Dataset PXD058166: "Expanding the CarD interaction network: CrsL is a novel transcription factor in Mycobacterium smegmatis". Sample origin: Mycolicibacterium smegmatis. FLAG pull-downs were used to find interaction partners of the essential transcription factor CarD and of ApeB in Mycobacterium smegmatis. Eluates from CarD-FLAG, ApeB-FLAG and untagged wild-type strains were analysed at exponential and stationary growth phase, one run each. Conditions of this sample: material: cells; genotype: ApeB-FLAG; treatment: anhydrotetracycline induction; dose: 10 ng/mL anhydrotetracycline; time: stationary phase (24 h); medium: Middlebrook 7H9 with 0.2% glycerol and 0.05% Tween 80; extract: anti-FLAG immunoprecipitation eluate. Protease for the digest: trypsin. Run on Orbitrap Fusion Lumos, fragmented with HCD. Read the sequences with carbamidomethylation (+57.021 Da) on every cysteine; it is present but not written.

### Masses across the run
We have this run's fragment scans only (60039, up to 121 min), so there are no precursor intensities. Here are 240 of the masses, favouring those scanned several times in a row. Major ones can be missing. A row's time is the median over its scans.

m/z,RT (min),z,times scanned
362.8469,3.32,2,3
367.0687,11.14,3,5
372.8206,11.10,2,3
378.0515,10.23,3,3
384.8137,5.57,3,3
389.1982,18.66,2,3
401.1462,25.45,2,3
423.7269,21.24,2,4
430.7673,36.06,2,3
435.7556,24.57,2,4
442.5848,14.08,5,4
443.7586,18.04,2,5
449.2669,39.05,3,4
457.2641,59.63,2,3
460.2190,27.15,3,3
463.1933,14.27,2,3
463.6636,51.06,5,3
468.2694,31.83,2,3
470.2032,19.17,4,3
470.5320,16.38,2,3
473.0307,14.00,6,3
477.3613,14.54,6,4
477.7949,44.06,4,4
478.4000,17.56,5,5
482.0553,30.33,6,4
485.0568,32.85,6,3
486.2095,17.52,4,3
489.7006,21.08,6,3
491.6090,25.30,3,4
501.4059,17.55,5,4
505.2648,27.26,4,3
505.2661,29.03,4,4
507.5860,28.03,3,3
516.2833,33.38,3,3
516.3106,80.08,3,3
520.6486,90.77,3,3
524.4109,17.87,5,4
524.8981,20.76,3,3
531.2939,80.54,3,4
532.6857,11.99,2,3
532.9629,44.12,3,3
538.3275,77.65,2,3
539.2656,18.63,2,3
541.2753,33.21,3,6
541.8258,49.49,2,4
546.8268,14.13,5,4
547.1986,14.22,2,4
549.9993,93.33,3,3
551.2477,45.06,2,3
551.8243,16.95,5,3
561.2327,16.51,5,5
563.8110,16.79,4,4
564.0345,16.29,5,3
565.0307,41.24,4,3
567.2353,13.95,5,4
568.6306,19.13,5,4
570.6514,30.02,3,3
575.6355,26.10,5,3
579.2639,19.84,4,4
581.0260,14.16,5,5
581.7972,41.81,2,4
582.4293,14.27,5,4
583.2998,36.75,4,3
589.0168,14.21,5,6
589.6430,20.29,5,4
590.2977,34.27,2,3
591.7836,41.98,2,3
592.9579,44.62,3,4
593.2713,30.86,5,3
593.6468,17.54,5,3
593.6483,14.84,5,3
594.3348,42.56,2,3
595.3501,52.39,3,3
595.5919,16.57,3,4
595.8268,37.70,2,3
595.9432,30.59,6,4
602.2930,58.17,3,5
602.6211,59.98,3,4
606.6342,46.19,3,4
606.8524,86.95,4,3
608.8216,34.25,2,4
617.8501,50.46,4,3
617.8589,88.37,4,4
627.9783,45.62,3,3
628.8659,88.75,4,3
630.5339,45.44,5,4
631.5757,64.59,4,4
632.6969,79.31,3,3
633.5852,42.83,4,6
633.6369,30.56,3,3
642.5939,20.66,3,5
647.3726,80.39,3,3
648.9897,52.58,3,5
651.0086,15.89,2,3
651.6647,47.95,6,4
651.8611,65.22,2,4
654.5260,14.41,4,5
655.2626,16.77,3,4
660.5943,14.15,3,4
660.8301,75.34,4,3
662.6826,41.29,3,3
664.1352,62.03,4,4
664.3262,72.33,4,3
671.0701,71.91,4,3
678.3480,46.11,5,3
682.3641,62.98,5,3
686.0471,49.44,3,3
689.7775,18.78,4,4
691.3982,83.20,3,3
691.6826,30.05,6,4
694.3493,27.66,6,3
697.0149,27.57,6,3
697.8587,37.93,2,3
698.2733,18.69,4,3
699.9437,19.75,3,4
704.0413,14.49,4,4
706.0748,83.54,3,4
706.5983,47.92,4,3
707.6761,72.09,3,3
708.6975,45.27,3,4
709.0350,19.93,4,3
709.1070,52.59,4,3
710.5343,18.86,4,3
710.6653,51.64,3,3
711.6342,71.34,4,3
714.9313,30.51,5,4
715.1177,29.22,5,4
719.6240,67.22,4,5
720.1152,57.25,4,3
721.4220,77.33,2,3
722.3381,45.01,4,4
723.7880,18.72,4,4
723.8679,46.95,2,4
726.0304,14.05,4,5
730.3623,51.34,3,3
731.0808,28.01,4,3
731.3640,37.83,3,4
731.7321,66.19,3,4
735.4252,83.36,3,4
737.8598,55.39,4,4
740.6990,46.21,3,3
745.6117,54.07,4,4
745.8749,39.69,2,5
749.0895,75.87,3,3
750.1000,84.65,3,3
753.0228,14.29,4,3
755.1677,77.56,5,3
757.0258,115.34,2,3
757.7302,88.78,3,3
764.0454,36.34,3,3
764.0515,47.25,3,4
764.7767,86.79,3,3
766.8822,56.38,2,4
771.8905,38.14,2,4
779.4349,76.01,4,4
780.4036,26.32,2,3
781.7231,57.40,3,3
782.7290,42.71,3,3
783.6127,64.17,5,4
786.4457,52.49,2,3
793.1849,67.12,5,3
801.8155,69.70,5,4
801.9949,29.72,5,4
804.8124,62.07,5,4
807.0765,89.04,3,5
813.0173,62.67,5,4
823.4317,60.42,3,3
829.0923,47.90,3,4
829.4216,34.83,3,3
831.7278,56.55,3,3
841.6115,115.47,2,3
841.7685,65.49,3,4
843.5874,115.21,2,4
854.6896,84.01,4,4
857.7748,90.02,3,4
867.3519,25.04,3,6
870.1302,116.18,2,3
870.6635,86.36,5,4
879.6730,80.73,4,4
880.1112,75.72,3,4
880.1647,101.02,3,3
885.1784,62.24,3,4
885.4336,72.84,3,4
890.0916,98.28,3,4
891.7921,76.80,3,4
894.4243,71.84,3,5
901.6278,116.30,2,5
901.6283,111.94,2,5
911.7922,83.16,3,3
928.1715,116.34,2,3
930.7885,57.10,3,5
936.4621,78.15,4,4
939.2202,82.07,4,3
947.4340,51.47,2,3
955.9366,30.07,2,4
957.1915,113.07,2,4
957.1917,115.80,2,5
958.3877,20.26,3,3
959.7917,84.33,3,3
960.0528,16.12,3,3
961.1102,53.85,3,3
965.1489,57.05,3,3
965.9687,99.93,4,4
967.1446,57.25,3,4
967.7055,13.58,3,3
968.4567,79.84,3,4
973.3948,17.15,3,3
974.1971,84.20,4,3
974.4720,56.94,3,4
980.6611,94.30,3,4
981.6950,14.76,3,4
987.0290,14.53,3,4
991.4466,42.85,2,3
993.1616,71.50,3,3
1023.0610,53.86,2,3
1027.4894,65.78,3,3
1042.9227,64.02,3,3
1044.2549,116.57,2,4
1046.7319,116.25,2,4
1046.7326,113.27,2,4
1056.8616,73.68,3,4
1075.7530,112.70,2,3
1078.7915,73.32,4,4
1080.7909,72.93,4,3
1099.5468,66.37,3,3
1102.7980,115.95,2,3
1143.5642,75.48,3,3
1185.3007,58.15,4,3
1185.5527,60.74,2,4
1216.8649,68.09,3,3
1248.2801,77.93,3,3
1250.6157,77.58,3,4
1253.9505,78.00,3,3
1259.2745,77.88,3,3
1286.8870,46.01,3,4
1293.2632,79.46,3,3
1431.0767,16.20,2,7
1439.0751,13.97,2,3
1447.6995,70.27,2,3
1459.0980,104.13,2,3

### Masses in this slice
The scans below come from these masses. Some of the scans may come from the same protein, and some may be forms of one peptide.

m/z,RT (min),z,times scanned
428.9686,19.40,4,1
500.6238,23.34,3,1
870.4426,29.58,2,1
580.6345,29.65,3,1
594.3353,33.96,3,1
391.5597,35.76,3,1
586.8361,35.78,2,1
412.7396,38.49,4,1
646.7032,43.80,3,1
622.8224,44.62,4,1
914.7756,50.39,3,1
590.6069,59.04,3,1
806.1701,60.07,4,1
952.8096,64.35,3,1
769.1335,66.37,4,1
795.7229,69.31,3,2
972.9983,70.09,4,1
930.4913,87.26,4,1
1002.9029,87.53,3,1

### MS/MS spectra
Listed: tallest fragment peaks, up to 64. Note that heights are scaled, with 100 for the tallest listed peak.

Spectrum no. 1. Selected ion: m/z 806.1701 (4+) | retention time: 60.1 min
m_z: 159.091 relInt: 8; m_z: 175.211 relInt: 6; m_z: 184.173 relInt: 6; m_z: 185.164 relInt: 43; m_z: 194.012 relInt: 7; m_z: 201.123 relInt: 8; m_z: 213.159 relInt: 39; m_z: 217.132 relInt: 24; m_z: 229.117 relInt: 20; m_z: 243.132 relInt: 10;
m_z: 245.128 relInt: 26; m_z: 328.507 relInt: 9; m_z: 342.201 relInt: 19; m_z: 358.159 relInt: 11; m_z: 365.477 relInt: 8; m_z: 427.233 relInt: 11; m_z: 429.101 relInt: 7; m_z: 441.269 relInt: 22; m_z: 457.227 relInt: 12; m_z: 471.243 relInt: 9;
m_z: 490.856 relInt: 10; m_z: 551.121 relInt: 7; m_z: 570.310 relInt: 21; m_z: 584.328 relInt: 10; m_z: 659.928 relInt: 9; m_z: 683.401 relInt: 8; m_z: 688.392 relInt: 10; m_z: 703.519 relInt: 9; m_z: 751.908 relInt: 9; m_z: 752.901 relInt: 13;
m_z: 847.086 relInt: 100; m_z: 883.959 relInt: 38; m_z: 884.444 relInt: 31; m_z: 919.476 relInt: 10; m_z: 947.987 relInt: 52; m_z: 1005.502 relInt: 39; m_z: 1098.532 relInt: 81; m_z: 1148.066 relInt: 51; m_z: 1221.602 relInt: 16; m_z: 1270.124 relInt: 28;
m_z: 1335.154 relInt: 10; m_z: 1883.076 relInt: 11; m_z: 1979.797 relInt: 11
Peptide call: VLIDLEPFVGEDGATYEFENKVTGGRIPR
Reliability: 90%
Runners-up: n/a
Ions assigned: 847.086 (y(23)^3), 1098.532 (y(20)^2), 947.987 (y(17)^2), 1148.066 (y(21)^2), 185.164 (a(2)), 1005.502 (y(18)^2), 213.159 (b(2)), 883.959 (y(15)^2), 1270.124 (y(23)^2), 245.128 (int. PF), 217.132 (int. PF-CO), 441.269 (b(4)), 229.117 (int. ID), 342.201 (int. LID), 1221.602 (y(22)^2), 358.159 (int. DLE), 919.476 (y(16)^2), 243.132 (int. LE), 751.908 (y(13)^2), 471.243 (int. IDLE), 201.123 (int. VT)

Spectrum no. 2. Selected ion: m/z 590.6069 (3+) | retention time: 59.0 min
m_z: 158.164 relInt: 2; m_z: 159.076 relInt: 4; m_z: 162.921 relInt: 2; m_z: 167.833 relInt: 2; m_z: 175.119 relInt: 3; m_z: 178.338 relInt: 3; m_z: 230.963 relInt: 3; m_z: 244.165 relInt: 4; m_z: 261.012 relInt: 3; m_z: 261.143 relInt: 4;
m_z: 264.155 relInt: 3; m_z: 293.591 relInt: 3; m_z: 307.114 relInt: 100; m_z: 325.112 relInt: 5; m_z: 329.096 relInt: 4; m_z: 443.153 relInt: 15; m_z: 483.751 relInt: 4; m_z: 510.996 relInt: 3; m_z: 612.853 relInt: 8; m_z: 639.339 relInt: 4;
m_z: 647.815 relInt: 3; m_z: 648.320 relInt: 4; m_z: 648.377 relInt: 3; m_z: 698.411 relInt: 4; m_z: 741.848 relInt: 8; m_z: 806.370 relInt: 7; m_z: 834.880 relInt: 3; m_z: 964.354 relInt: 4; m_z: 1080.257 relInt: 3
Peptide call: TGEGMEAWYDWLRR
Reliability: 90%
Runners-up: n/a
Ions assigned: 741.848 (y(11)^2), 806.370 (y(12)^2), 648.320 (y(9)^2 13C), 159.076 (b(2)), 647.815 (y(9)^2), 834.880 (y(13)^2), 175.119 (y(1))

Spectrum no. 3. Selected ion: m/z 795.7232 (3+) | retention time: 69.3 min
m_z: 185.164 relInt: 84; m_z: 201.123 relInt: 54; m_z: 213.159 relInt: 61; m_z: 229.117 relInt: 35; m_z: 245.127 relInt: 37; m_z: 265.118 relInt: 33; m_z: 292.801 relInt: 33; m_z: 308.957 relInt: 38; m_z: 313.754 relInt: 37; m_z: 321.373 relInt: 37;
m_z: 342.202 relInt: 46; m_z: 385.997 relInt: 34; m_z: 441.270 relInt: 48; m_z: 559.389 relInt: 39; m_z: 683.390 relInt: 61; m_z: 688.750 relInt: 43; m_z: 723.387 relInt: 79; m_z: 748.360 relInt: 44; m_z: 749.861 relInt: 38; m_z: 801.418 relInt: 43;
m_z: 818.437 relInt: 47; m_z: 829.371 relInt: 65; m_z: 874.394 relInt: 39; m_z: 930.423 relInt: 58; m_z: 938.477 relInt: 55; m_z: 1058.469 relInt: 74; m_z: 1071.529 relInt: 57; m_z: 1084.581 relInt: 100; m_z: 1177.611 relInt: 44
Peptide call: VLIDLEPFVGEDGATYEFENK
Reliability: 90%
Runners-up: n/a
Ions assigned: 185.164 (a(2)), 1058.469 (y(9)), 829.371 (y(6)), 683.390 (b(6)), 213.159 (b(2)), 930.423 (y(7)), 441.270 (b(4)), 342.202 (int. LID)

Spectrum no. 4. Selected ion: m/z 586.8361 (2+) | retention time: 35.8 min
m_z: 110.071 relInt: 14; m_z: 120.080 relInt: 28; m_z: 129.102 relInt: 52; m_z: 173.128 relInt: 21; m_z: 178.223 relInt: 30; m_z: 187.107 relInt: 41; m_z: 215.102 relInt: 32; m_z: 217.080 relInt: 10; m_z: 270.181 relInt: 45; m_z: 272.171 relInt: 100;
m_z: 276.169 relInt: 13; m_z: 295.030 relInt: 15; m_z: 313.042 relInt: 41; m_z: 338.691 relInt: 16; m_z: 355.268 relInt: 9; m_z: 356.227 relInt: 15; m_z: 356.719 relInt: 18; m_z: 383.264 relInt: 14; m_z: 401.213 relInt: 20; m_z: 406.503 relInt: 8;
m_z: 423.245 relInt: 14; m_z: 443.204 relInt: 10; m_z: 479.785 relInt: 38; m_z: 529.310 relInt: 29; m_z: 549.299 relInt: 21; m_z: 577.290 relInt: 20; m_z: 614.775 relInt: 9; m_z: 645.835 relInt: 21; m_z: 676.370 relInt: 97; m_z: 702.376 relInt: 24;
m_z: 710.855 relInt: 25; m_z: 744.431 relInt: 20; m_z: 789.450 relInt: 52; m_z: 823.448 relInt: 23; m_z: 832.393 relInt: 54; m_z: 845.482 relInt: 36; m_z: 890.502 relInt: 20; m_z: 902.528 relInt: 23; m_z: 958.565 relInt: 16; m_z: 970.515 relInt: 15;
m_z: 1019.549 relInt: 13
Peptide call: DVLTDLNKVR
Reliability: 90%
Runners-up: n/a
Ions assigned: 187.107 (a(2)), 479.785 (y(8)^2), 845.482 (y(7)), 215.102 (b(2)), 744.431 (y(6)), 958.565 (y(8)), 423.245 (y(7)^2)
Apparently also in the isolation window: LGGKIDGVETIFKEPR (3+, m/z 587.00): 272.171 (y(2)), 356.227 (b(4)), 401.213 (y(3)), 529.310 (y(4)), 890.502 (y(7)), 970.515 (b(10)), 1019.549 (y(8))

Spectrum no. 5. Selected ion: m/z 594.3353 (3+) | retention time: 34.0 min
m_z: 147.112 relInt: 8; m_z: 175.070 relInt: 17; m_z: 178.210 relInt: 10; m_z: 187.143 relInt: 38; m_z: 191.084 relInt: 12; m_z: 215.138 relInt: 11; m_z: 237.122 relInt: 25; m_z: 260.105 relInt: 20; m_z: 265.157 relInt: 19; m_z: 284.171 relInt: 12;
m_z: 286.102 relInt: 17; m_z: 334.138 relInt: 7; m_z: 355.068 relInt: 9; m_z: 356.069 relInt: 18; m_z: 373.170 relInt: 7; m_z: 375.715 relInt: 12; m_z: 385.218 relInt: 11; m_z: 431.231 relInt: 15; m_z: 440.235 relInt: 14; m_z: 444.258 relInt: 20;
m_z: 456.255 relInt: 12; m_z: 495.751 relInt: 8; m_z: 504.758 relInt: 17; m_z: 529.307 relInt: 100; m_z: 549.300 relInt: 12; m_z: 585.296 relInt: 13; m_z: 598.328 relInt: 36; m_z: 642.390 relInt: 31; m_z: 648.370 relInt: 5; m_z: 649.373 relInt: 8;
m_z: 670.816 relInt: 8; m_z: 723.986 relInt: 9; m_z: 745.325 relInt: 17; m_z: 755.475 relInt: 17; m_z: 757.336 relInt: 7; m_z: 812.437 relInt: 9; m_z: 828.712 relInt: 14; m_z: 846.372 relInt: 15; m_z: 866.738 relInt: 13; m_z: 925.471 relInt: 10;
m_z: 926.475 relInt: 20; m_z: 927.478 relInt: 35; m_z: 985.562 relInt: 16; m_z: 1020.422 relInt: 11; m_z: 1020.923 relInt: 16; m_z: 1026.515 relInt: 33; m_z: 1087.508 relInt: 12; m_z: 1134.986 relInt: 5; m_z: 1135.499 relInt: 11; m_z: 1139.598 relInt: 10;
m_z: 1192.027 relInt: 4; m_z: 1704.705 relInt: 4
Peptide call: VREVNPTTEILPVSAR
Reliability: 90%
Runners-up: n/a
Ions assigned: 529.307 (y(5)), 598.328 (b(5)), 1026.515 (b(9)), 642.390 (y(6)), 265.157 (y(5)^2), 504.758 (b(9)-H2O^2), 755.475 (y(7)), 985.562 (y(9)), 440.235 (b(8)-H2O^2), 385.218 (b(3)), 1139.598 (b(10))
Apparently also in the isolation window: DSTYSMSSTLTLTKDEYERHNSYTCEATHK (6+, m/z 593.43): 147.112 (y(1)), 284.171 (y(2)), 456.255 (y(4)), 585.296 (y(5)), 745.325 (y(6)), 846.372 (y(7))

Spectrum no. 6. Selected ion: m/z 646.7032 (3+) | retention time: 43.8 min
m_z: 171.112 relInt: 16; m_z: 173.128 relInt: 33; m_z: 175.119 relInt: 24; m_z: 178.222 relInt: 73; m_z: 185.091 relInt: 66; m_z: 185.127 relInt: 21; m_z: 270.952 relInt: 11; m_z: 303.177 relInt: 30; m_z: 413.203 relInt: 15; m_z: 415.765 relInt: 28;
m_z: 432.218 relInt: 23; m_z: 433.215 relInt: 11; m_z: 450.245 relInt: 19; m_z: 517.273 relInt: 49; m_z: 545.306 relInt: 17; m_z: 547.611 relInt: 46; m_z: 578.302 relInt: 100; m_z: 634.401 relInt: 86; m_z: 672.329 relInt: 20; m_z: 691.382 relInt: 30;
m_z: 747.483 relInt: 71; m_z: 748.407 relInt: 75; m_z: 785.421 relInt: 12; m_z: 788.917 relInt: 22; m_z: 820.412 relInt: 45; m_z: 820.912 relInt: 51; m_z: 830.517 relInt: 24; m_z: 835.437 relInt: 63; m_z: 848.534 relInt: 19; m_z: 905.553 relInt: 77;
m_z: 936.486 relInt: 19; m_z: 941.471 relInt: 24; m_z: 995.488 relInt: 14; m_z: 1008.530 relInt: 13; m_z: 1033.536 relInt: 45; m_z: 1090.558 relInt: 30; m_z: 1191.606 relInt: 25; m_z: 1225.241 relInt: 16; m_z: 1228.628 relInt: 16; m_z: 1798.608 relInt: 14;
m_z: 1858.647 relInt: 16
Peptide call: PRPVALITGPTSGLGAGFAR
Reliability: 99%
Runners-up: n/a
Ions assigned: 578.302 (y(6)), 634.401 (b(6)), 905.553 (b(9)), 748.407 (y(8)), 747.483 (b(7)), 835.437 (y(9)), 517.273 (y(11)^2), 1033.536 (y(11)), 691.382 (y(7)), 1090.558 (y(12)), 415.765 (b(8)-H2O^2), 1191.606 (y(13)), 830.517 (b(8)-H2O), 175.119 (y(1)), 185.127 (int. AL), 848.534 (b(8)), 936.486 (y(10)), 450.245 (y(4)), 171.112 (int. VA), 433.215 (y(4)-NH3)

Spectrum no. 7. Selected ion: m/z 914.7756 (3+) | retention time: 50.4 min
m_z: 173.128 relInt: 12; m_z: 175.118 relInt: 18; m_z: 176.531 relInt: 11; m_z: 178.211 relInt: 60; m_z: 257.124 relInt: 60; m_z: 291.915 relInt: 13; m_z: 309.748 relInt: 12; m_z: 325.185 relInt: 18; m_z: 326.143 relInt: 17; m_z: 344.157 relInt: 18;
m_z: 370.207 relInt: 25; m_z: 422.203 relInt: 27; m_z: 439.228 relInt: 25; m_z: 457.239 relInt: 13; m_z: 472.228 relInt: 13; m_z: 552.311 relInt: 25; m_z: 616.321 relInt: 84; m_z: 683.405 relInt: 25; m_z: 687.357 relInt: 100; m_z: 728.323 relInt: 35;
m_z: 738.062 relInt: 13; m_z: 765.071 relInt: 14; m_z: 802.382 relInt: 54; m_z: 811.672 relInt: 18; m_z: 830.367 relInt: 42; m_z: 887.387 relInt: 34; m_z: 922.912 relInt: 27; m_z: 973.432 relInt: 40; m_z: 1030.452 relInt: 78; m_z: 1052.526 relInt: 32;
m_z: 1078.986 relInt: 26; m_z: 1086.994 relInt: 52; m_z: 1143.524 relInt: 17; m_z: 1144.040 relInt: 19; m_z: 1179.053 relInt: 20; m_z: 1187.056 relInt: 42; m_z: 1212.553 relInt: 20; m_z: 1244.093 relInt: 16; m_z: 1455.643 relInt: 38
Peptide call: GAQISLLNTANGFGGECHLDAPMVNR
Reliability: 99%
Runners-up: n/a
Ions assigned: 687.357 (y(6)), 616.321 (y(5)), 1030.452 (y(19)^2), 257.124 (b(3)), 802.382 (y(7)), 1086.994 (y(20)^2), 830.367 (y(15)^2), 1187.056 (y(22)^2), 973.432 (y(18)^2), 1455.643 (y(13)), 728.323 (y(13)^2), 887.387 (y(16)^2), 1052.526 (y(9)), 922.912 (y(17)^2), 439.228 (b(5)-H2O), 552.311 (b(6)-H2O), 683.405 (b(7)), 370.207 (b(4)), 1212.553 (y(10)), 344.157 (int. TANG), 175.118 (y(1)), 457.239 (b(5))

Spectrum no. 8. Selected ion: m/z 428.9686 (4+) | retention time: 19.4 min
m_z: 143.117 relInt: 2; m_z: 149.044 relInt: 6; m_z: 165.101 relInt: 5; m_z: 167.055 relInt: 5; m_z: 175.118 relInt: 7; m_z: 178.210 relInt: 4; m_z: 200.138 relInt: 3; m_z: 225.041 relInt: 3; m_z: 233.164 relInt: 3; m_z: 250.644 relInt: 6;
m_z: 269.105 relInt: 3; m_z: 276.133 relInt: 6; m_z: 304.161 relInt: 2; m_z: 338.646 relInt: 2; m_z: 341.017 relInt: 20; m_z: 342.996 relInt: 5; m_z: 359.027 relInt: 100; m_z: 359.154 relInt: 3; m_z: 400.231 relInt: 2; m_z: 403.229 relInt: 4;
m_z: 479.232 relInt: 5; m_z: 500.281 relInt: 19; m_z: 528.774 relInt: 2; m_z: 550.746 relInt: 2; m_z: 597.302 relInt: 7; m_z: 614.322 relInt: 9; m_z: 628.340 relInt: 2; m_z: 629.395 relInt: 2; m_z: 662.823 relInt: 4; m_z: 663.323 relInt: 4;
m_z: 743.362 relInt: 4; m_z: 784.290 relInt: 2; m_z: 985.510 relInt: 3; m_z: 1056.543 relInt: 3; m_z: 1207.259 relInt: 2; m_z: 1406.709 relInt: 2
Peptide call: LFQMHANKENPVER
Reliability: 99%
Runners-up: n/a
Ions assigned: 500.281 (y(4)), 614.322 (y(5)), 597.302 (y(10)^2), 175.118 (y(1)), 250.644 (y(4)^2), 663.323 (y(11)^2 13C), 662.823 (y(11)^2), 743.362 (y(6)), 403.229 (y(3)), 233.164 (a(2)), 985.510 (y(8)), 1056.543 (y(9)), 528.774 (y(9)^2), 304.161 (y(2))

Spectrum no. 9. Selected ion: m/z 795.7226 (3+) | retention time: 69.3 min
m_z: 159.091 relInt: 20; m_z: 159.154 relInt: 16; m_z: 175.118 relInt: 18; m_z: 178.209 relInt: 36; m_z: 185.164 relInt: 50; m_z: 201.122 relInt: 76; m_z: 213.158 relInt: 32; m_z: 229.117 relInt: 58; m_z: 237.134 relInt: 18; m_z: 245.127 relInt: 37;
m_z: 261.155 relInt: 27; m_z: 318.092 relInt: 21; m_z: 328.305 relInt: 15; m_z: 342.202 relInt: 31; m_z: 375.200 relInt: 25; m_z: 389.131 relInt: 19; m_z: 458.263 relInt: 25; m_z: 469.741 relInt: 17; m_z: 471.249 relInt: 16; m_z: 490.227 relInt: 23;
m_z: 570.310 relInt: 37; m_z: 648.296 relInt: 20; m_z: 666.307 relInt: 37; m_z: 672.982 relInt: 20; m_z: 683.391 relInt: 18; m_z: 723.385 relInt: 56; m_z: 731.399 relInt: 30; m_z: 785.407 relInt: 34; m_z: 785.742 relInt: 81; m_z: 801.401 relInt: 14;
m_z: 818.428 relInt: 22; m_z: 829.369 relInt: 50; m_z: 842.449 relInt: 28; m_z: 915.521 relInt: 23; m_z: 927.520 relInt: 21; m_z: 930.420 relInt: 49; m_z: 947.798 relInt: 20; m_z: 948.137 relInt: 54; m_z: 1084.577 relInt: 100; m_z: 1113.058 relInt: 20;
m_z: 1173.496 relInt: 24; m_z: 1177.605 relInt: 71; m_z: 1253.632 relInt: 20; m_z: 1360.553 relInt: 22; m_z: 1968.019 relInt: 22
The same precursor as scan 3 and at about the same time. Shared peaks include that scan's b(2), b(6), y(6) and y(7).
Peptide call: VLIDLEPFVGEDGATYEFENK
Reliability: 90%
Runners-up: n/a
Ions assigned: 185.164 (a(2)), 829.369 (y(6)), 930.420 (y(7)), 666.307 (y(5)), 213.158 (b(2)), 261.155 (y(2)), 1173.496 (y(10)), 927.520 (b(8)), 648.296 (y(5)-H2O), 683.391 (b(6))
Apparently also in the isolation window: DLIDSDAVGEPGELTREELLDALIKDAER (4+, m/z 796.41): 175.118 (y(1)), 229.117 (b(2)), 342.202 (b(3)), 375.200 (y(3)), 490.227 (y(4)), 731.399 (y(6)), 915.521 (y(8))

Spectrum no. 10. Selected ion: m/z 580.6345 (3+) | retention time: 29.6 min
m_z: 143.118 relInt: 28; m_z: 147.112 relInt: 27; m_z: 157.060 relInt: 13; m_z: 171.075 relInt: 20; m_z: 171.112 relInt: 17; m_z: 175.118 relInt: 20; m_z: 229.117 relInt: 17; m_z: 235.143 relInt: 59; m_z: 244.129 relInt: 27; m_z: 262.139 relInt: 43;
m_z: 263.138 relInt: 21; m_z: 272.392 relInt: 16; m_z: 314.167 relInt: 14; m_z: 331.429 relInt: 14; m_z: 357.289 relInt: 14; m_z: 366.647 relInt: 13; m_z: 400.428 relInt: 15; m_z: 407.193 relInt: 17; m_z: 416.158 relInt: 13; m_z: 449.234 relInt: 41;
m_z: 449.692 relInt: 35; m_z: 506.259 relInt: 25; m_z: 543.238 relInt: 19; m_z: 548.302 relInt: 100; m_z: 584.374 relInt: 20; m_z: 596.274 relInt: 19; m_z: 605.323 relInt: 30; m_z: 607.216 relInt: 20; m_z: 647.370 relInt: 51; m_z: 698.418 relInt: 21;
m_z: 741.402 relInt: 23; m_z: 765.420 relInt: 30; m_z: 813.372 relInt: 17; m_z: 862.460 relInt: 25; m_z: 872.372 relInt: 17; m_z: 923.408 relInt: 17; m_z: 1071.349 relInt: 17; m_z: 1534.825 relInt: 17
Peptide call: VYSGVVESGSQVVNSTK
Reliability: 99%
Runners-up: n/a
Ions assigned: 548.302 (y(5)), 235.143 (a(2)), 647.370 (y(6)), 449.234 (y(4)), 605.323 (b(6)), 244.129 (int. SGV), 147.112 (y(1)), 506.259 (b(5)), 862.460 (y(8)), 263.138 (b(2)), 229.117 (int. VE), 407.193 (b(4))

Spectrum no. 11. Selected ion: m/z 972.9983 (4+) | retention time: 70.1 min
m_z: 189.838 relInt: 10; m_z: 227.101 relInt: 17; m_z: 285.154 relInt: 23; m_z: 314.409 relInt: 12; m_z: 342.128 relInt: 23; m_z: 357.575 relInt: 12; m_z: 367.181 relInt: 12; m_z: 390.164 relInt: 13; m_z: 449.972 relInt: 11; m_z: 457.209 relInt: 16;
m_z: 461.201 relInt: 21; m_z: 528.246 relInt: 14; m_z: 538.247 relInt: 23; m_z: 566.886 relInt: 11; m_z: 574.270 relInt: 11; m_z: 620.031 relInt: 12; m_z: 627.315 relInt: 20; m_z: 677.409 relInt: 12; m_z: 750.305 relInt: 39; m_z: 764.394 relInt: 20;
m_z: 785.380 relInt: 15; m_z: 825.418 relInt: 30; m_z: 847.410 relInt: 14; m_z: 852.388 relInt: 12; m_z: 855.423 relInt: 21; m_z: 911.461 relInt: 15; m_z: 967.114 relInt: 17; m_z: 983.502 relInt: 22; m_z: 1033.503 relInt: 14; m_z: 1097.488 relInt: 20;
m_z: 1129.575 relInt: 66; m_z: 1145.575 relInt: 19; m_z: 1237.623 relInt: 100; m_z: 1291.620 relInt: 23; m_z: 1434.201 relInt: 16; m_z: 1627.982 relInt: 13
Peptide call: GVQPMLDAVIDYLPSPLDVESVQGHVPGKEDEVISR
Reliability: 60%
Runners-up: n/a
Ions assigned: 1237.623 (y(23)^2), 1129.575 (y(10)), 825.418 (y(15)^2), 285.154 (b(3)), 627.315 (int. PMLDAV), 1145.575 (y(21)^2), 457.209 (int. PMLD), 911.461 (b(9)), 528.246 (int. PMLDA), 847.410 (y(7))

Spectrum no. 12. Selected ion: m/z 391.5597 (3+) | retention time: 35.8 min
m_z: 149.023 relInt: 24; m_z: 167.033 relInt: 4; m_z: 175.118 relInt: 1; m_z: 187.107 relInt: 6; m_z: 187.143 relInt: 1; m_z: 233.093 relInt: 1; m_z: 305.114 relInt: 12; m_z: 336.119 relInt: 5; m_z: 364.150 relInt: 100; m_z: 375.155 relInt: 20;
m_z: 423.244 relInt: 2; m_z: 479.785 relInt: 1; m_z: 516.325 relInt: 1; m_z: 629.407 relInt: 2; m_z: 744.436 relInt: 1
The same neutral mass as scan 4, at another charge and at about the same time. The peaks in common include scan 4's y(6), y(7)^2 and y(8)^2.
Peptide call: DVLTDLNKVR
Reliability: 90%
Runners-up: n/a
Ions assigned: 187.107 (a(2)), 629.407 (y(5)), 423.244 (y(7)^2), 516.325 (y(4)), 744.436 (y(6)), 175.118 (y(1)), 479.785 (y(8)^2)

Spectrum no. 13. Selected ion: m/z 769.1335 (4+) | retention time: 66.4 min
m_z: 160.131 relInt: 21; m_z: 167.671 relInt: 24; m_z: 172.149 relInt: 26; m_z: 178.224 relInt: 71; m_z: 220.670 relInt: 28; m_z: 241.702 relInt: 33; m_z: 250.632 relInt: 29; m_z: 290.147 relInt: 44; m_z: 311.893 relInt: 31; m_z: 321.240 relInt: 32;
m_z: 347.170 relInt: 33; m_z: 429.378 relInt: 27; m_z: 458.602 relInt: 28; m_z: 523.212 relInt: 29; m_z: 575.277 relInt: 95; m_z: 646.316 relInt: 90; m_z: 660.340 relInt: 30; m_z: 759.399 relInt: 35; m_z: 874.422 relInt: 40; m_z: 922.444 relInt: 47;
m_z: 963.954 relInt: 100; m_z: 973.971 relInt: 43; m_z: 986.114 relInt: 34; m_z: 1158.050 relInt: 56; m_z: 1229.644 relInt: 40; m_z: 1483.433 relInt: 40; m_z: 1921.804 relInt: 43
Peptide call: LEQLADELHHEAGATVETIAADLAVADDR
Reliability: 60%
Runners-up: n/a
Ions assigned: 963.954 (b(18)-H2O^2), 575.277 (y(5)), 646.316 (y(6)), 1158.050 (b(22)^2), 922.444 (b(17)^2), 290.147 (y(2)), 874.422 (y(8)), 759.399 (y(7))

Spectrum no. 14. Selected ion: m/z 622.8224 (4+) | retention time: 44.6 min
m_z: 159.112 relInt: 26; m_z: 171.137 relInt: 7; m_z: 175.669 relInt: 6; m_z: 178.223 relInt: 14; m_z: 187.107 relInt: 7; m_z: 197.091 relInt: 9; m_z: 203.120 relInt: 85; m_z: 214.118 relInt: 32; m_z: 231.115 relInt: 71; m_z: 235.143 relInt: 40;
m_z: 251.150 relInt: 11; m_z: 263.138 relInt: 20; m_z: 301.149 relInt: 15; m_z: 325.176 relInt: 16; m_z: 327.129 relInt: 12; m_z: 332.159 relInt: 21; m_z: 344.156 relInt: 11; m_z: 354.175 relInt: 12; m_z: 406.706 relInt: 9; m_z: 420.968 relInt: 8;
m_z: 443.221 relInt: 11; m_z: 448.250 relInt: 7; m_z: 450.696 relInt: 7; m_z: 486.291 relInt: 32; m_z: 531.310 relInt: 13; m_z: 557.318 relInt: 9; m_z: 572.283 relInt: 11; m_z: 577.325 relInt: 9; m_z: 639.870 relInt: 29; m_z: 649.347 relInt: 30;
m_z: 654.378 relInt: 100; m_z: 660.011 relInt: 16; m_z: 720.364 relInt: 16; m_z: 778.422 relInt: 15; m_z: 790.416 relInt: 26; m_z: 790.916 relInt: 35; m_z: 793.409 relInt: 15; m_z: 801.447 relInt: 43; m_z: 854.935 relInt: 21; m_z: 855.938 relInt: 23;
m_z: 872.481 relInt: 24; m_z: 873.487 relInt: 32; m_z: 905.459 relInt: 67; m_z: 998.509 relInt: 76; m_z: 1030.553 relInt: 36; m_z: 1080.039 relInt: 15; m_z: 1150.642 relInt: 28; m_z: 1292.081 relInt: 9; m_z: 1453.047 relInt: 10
Peptide call: VMVYSVTEGEDKPLKYPVMFR
Reliability: 99%
Runners-up: n/a
Ions assigned: 203.120 (a(2)), 998.509 (y(17)^2), 231.115 (b(2)), 905.459 (y(15)^2), 235.143 (int. VY-CO), 790.916 (y(13)^2 13C), 649.347 (y(5)), 639.870 (y(10)^2), 1150.642 (y(9)), 790.416 (y(13)^2), 159.112 (int. SV-CO), 854.935 (y(14)^2), 263.138 (int. VY), 325.176 (y(5)^2), 720.364 (y(18)^3), 1080.039 (y(18)^2), 406.706 (y(6)^2), 187.107 (int. SV)

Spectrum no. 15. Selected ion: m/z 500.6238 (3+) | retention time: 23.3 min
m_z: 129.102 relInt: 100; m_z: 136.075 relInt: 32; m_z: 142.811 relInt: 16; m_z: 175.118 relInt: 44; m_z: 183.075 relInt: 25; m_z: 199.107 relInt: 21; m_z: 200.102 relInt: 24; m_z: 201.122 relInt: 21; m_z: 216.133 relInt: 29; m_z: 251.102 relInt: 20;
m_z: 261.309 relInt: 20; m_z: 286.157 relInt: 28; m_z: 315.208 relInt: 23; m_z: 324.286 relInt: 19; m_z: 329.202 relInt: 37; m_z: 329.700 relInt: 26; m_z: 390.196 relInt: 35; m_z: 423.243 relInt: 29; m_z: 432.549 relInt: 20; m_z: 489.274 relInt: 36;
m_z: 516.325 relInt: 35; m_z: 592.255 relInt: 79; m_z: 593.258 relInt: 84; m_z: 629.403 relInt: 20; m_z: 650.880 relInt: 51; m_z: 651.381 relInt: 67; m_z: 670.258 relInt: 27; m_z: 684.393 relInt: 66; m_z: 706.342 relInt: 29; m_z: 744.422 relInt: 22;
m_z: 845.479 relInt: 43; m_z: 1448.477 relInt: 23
Compared with scan 4, the neutral mass is about 327.19 Da heavier. Recurring here: scan 4's y(6), y(7) and y(7)^2.
Peptide call: AQKDVLTDLNKVR
Reliability: 99%
Runners-up: n/a
Ions assigned: 651.381 (y(11)^2 13C), 650.880 (y(11)^2), 175.118 (y(1)), 845.479 (y(7)), 516.325 (y(4)), 423.243 (y(7)^2), 183.075 (b(2)-NH3), 200.102 (b(2)), 315.208 (y(5)^2), 744.422 (y(6)), 629.403 (y(5))

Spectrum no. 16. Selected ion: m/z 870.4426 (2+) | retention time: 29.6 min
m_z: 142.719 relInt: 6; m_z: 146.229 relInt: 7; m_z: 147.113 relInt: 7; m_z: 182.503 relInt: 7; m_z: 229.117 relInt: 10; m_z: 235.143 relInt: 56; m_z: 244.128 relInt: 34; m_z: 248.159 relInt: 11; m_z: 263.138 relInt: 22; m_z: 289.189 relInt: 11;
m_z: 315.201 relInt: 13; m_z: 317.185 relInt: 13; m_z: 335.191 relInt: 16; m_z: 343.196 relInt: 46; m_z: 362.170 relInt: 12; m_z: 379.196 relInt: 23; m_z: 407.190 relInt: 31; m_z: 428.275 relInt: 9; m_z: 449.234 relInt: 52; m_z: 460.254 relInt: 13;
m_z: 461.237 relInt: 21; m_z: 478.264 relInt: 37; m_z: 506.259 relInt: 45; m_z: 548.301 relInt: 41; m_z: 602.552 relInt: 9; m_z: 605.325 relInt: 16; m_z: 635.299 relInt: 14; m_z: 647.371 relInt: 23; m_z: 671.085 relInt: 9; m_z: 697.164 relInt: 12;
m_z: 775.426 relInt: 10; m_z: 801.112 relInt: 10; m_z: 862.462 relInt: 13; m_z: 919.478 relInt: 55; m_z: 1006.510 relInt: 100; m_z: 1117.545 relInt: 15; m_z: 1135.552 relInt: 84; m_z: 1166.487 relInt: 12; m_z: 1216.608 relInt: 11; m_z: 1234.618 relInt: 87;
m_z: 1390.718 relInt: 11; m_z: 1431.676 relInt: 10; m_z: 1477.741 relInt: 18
Same neutral mass as scan 10, at another charge and at about the same time. Shared peaks include scan 10's b(4), b(5), b(6), y(1), y(4), y(5), y(6) and y(8).
Peptide call: VYSGVVESGSQVVNSTK
Reliability: 99%
Runners-up: n/a
Ions assigned: 1006.510 (y(10)), 1234.618 (y(12)), 1135.552 (y(11)), 235.143 (a(2)), 919.478 (y(9)), 449.234 (y(4)), 343.196 (int. SGVV), 506.259 (b(5)), 548.301 (y(5)), 478.264 (a(5)), 244.128 (int. SGV), 407.190 (b(4)), 647.371 (y(6)), 379.196 (a(4)), 263.138 (b(2)), 1477.741 (y(15)), 335.191 (y(3)), 605.325 (b(6)), 1117.545 (y(11)-H2O), 862.462 (y(8)), 1216.608 (y(12)-H2O), 1390.718 (y(14)), 248.159 (y(2)), 229.117 (int. VE), 775.426 (y(7)), 147.113 (y(1))

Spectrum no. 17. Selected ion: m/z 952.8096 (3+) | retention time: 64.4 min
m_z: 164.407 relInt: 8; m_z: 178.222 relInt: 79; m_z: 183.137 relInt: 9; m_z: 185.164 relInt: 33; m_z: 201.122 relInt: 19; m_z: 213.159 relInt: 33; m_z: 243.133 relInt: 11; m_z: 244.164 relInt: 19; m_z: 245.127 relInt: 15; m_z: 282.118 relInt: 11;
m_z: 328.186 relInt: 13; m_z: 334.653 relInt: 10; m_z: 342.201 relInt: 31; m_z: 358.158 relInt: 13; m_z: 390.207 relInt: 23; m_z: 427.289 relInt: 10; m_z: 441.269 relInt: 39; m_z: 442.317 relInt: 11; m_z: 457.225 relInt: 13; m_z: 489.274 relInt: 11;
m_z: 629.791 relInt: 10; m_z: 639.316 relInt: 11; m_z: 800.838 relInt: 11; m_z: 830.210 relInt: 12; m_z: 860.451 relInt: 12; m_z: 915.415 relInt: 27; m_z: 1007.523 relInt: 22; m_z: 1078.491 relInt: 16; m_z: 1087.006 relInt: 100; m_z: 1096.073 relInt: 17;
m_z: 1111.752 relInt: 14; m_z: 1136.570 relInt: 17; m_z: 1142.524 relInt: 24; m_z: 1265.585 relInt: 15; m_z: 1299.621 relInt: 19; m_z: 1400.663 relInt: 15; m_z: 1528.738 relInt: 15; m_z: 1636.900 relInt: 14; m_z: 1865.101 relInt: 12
Peptide call: VLIDLEPFVGEDGATYEFENKVTGGR with an M+1 precursor
Reliability: 99%
Runners-up: n/a
Ions assigned: 1087.006 (y(20)^2), 441.269 (b(4)), 213.159 (b(2)), 185.164 (a(2)), 342.201 (int. LID), 915.415 (y(17)^2), 1142.524 (y(21)-H2O^2), 390.207 (y(4)), 1007.523 (y(9)), 1299.621 (y(11)), 201.122 (int. VT), 1136.570 (y(10)), 1078.491 (y(20)-NH3^2), 245.127 (int. PF), 1265.585 (y(23)^2), 1400.663 (y(12)), 1528.738 (y(14)), 358.158 (int. DLE), 860.451 (y(8)), 489.274 (y(5)), 243.133 (int. LE)

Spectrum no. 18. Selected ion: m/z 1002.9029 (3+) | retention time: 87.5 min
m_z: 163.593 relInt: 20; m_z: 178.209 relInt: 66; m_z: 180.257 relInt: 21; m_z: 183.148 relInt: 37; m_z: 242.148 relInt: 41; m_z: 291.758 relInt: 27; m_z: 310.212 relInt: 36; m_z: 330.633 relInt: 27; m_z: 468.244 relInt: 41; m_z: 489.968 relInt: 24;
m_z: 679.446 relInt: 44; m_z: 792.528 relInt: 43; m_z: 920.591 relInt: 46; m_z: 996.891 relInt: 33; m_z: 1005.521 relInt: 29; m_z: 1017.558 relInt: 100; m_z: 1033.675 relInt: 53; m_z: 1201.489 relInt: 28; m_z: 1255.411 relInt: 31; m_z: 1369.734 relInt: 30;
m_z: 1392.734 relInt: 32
Peptide call: LGAKPLVIQLPIGAENDFIGIIDLVEMK
Reliability: 90%
Runners-up: n/a
Ions assigned: 1017.558 (y(9)), 1033.675 (b(10)), 920.591 (b(9)), 679.446 (b(7)), 792.528 (b(8)), 242.148 (b(3)), 468.244 (int. PIGAE), 310.212 (int. PLV), 996.891 (p-H2O^3), 1392.734 (y(12))

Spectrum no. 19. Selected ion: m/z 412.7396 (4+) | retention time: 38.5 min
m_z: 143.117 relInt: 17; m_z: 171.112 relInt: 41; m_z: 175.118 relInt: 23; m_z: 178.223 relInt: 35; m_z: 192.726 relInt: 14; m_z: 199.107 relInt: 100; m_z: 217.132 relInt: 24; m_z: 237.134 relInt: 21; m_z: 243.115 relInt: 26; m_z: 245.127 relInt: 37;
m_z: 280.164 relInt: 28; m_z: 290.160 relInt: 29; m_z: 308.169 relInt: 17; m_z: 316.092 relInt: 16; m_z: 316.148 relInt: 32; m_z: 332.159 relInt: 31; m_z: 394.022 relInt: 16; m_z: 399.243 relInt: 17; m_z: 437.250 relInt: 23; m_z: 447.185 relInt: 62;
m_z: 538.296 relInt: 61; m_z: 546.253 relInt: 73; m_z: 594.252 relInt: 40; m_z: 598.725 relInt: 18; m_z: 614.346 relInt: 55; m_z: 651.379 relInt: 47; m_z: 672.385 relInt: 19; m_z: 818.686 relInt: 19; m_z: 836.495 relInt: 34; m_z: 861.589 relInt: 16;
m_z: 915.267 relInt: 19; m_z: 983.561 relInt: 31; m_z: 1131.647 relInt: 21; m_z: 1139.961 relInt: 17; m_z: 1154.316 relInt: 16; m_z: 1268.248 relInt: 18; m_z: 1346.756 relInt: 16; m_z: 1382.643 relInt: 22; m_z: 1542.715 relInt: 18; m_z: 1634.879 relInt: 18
Peptide call: IAVHPFFGKLTYVR
Reliability: 99%
Runners-up: n/a
Ions assigned: 538.296 (y(4)), 614.346 (y(10)^2), 651.379 (y(5)), 836.495 (y(7)), 983.561 (y(8)), 175.118 (y(1)), 437.250 (y(3)), 308.169 (int. AVH)

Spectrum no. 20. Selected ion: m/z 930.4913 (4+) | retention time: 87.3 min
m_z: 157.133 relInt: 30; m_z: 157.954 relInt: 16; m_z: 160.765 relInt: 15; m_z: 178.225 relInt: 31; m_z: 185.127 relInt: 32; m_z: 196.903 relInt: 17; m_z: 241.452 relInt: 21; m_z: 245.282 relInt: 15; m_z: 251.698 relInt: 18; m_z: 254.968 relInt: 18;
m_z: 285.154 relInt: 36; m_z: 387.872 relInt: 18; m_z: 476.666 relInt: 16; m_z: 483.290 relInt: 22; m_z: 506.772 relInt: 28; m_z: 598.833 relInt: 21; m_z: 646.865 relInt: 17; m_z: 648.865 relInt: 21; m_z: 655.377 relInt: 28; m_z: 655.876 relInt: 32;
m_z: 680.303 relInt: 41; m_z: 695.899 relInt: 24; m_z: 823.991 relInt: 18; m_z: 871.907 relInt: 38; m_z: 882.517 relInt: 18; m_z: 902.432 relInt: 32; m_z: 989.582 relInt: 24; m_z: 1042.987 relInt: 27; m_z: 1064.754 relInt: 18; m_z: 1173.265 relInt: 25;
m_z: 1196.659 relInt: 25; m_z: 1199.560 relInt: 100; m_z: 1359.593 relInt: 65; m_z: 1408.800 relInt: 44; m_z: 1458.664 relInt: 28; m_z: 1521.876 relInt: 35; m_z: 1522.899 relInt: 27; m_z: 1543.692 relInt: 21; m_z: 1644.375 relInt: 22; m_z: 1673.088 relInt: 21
Peptide call: ALQGLDLTRLDLVIIENVGNLVCPAEFDVGEHAK
Reliability: 90%
Runners-up: n/a
Ions assigned: 1199.560 (y(11)), 1359.593 (y(12)), 1408.800 (b(13)), 680.303 (y(12)^2), 871.907 (y(16)^2), 285.154 (int. GNL), 1521.876 (b(14)), 902.432 (y(8)), 655.876 (b(12)^2 13C), 185.127 (b(2)), 157.133 (a(2)), 1458.664 (y(13)), 655.377 (b(12)^2), 1042.987 (y(19)^2), 1196.659 (b(11)), 695.899 (b(13)-H2O^2), 483.290 (b(5)), 598.833 (b(11)^2), 882.517 (b(16)^2), 646.865 (b(12)-NH3^2)

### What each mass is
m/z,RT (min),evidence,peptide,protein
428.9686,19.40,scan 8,LFQMHANKENPVER,fusA
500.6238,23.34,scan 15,AQKDVLTDLNKVR,fusA
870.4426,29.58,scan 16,VYSGVVESGSQVVNSTK,fusA
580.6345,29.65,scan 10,VYSGVVESGSQVVNSTK,fusA
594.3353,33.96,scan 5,VREVNPTTEILPVSAR,Hydrogenase accessory protein HypB (I7G7P8)
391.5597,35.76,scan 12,DVLTDLNKVR,fusA
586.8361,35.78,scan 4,DVLTDLNKVR,fusA
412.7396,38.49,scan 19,IAVHPFFGKLTYVR,fusA
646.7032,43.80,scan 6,PRPVALITGPTSGLGAGFAR,Dehydrogenase (A0QQF5)
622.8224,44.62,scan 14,VMVYSVTEGEDKPLKYPVMFR,Hydrogenase accessory protein HypB (I7G7P8)
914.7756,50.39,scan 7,GAQISLLNTANGFGGECHLDAPMVNR,Hydrogenase accessory protein HypB (I7G7P8)
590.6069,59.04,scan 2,TGEGMEAWYDWLRR,Hydrogenase accessory protein HypB (I7G7P8)
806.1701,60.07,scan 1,VLIDLEPFVGEDGATYEFENKVTGGRIPR,fusA
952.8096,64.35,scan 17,VLIDLEPFVGEDGATYEFENKVTGGR with an M+1 precursor,fusA
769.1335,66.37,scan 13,LEQLADELHHEAGATVETIAADLAVADDR (uncertain),"Dehydrogenase (A0QQF5), if the peptide is right"
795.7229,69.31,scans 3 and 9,VLIDLEPFVGEDGATYEFENK,fusA
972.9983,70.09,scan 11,GVQPMLDAVIDYLPSPLDVESVQGHVPGKEDEVISR (uncertain),"fusA, if the peptide is right"
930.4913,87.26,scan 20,ALQGLDLTRLDLVIIENVGNLVCPAEFDVGEHAK,Hydrogenase accessory protein HypB (I7G7P8)
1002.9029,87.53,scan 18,LGAKPLVIQLPIGAENDFIGIIDLVEMK,fusA

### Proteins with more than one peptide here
- Scans 1, 3, 4, 8, 9, 10, 12, 15, 16, 17, 18 and 19: 9 peptides of Elongation factor G (fusA, A4ZHU4). These scans cover residues 2-14, 158-185, 321-351, 360-373 and 515-543 of its 701 residues. Scan 11 may belong here too.
- Scans 2, 5, 7, 14 and 20: 5 peptides of Hydrogenase accessory protein HypB (MSMEI_2214, I7G7P8). These scans cover residues 117-197 and 224-253 of its 259 residues.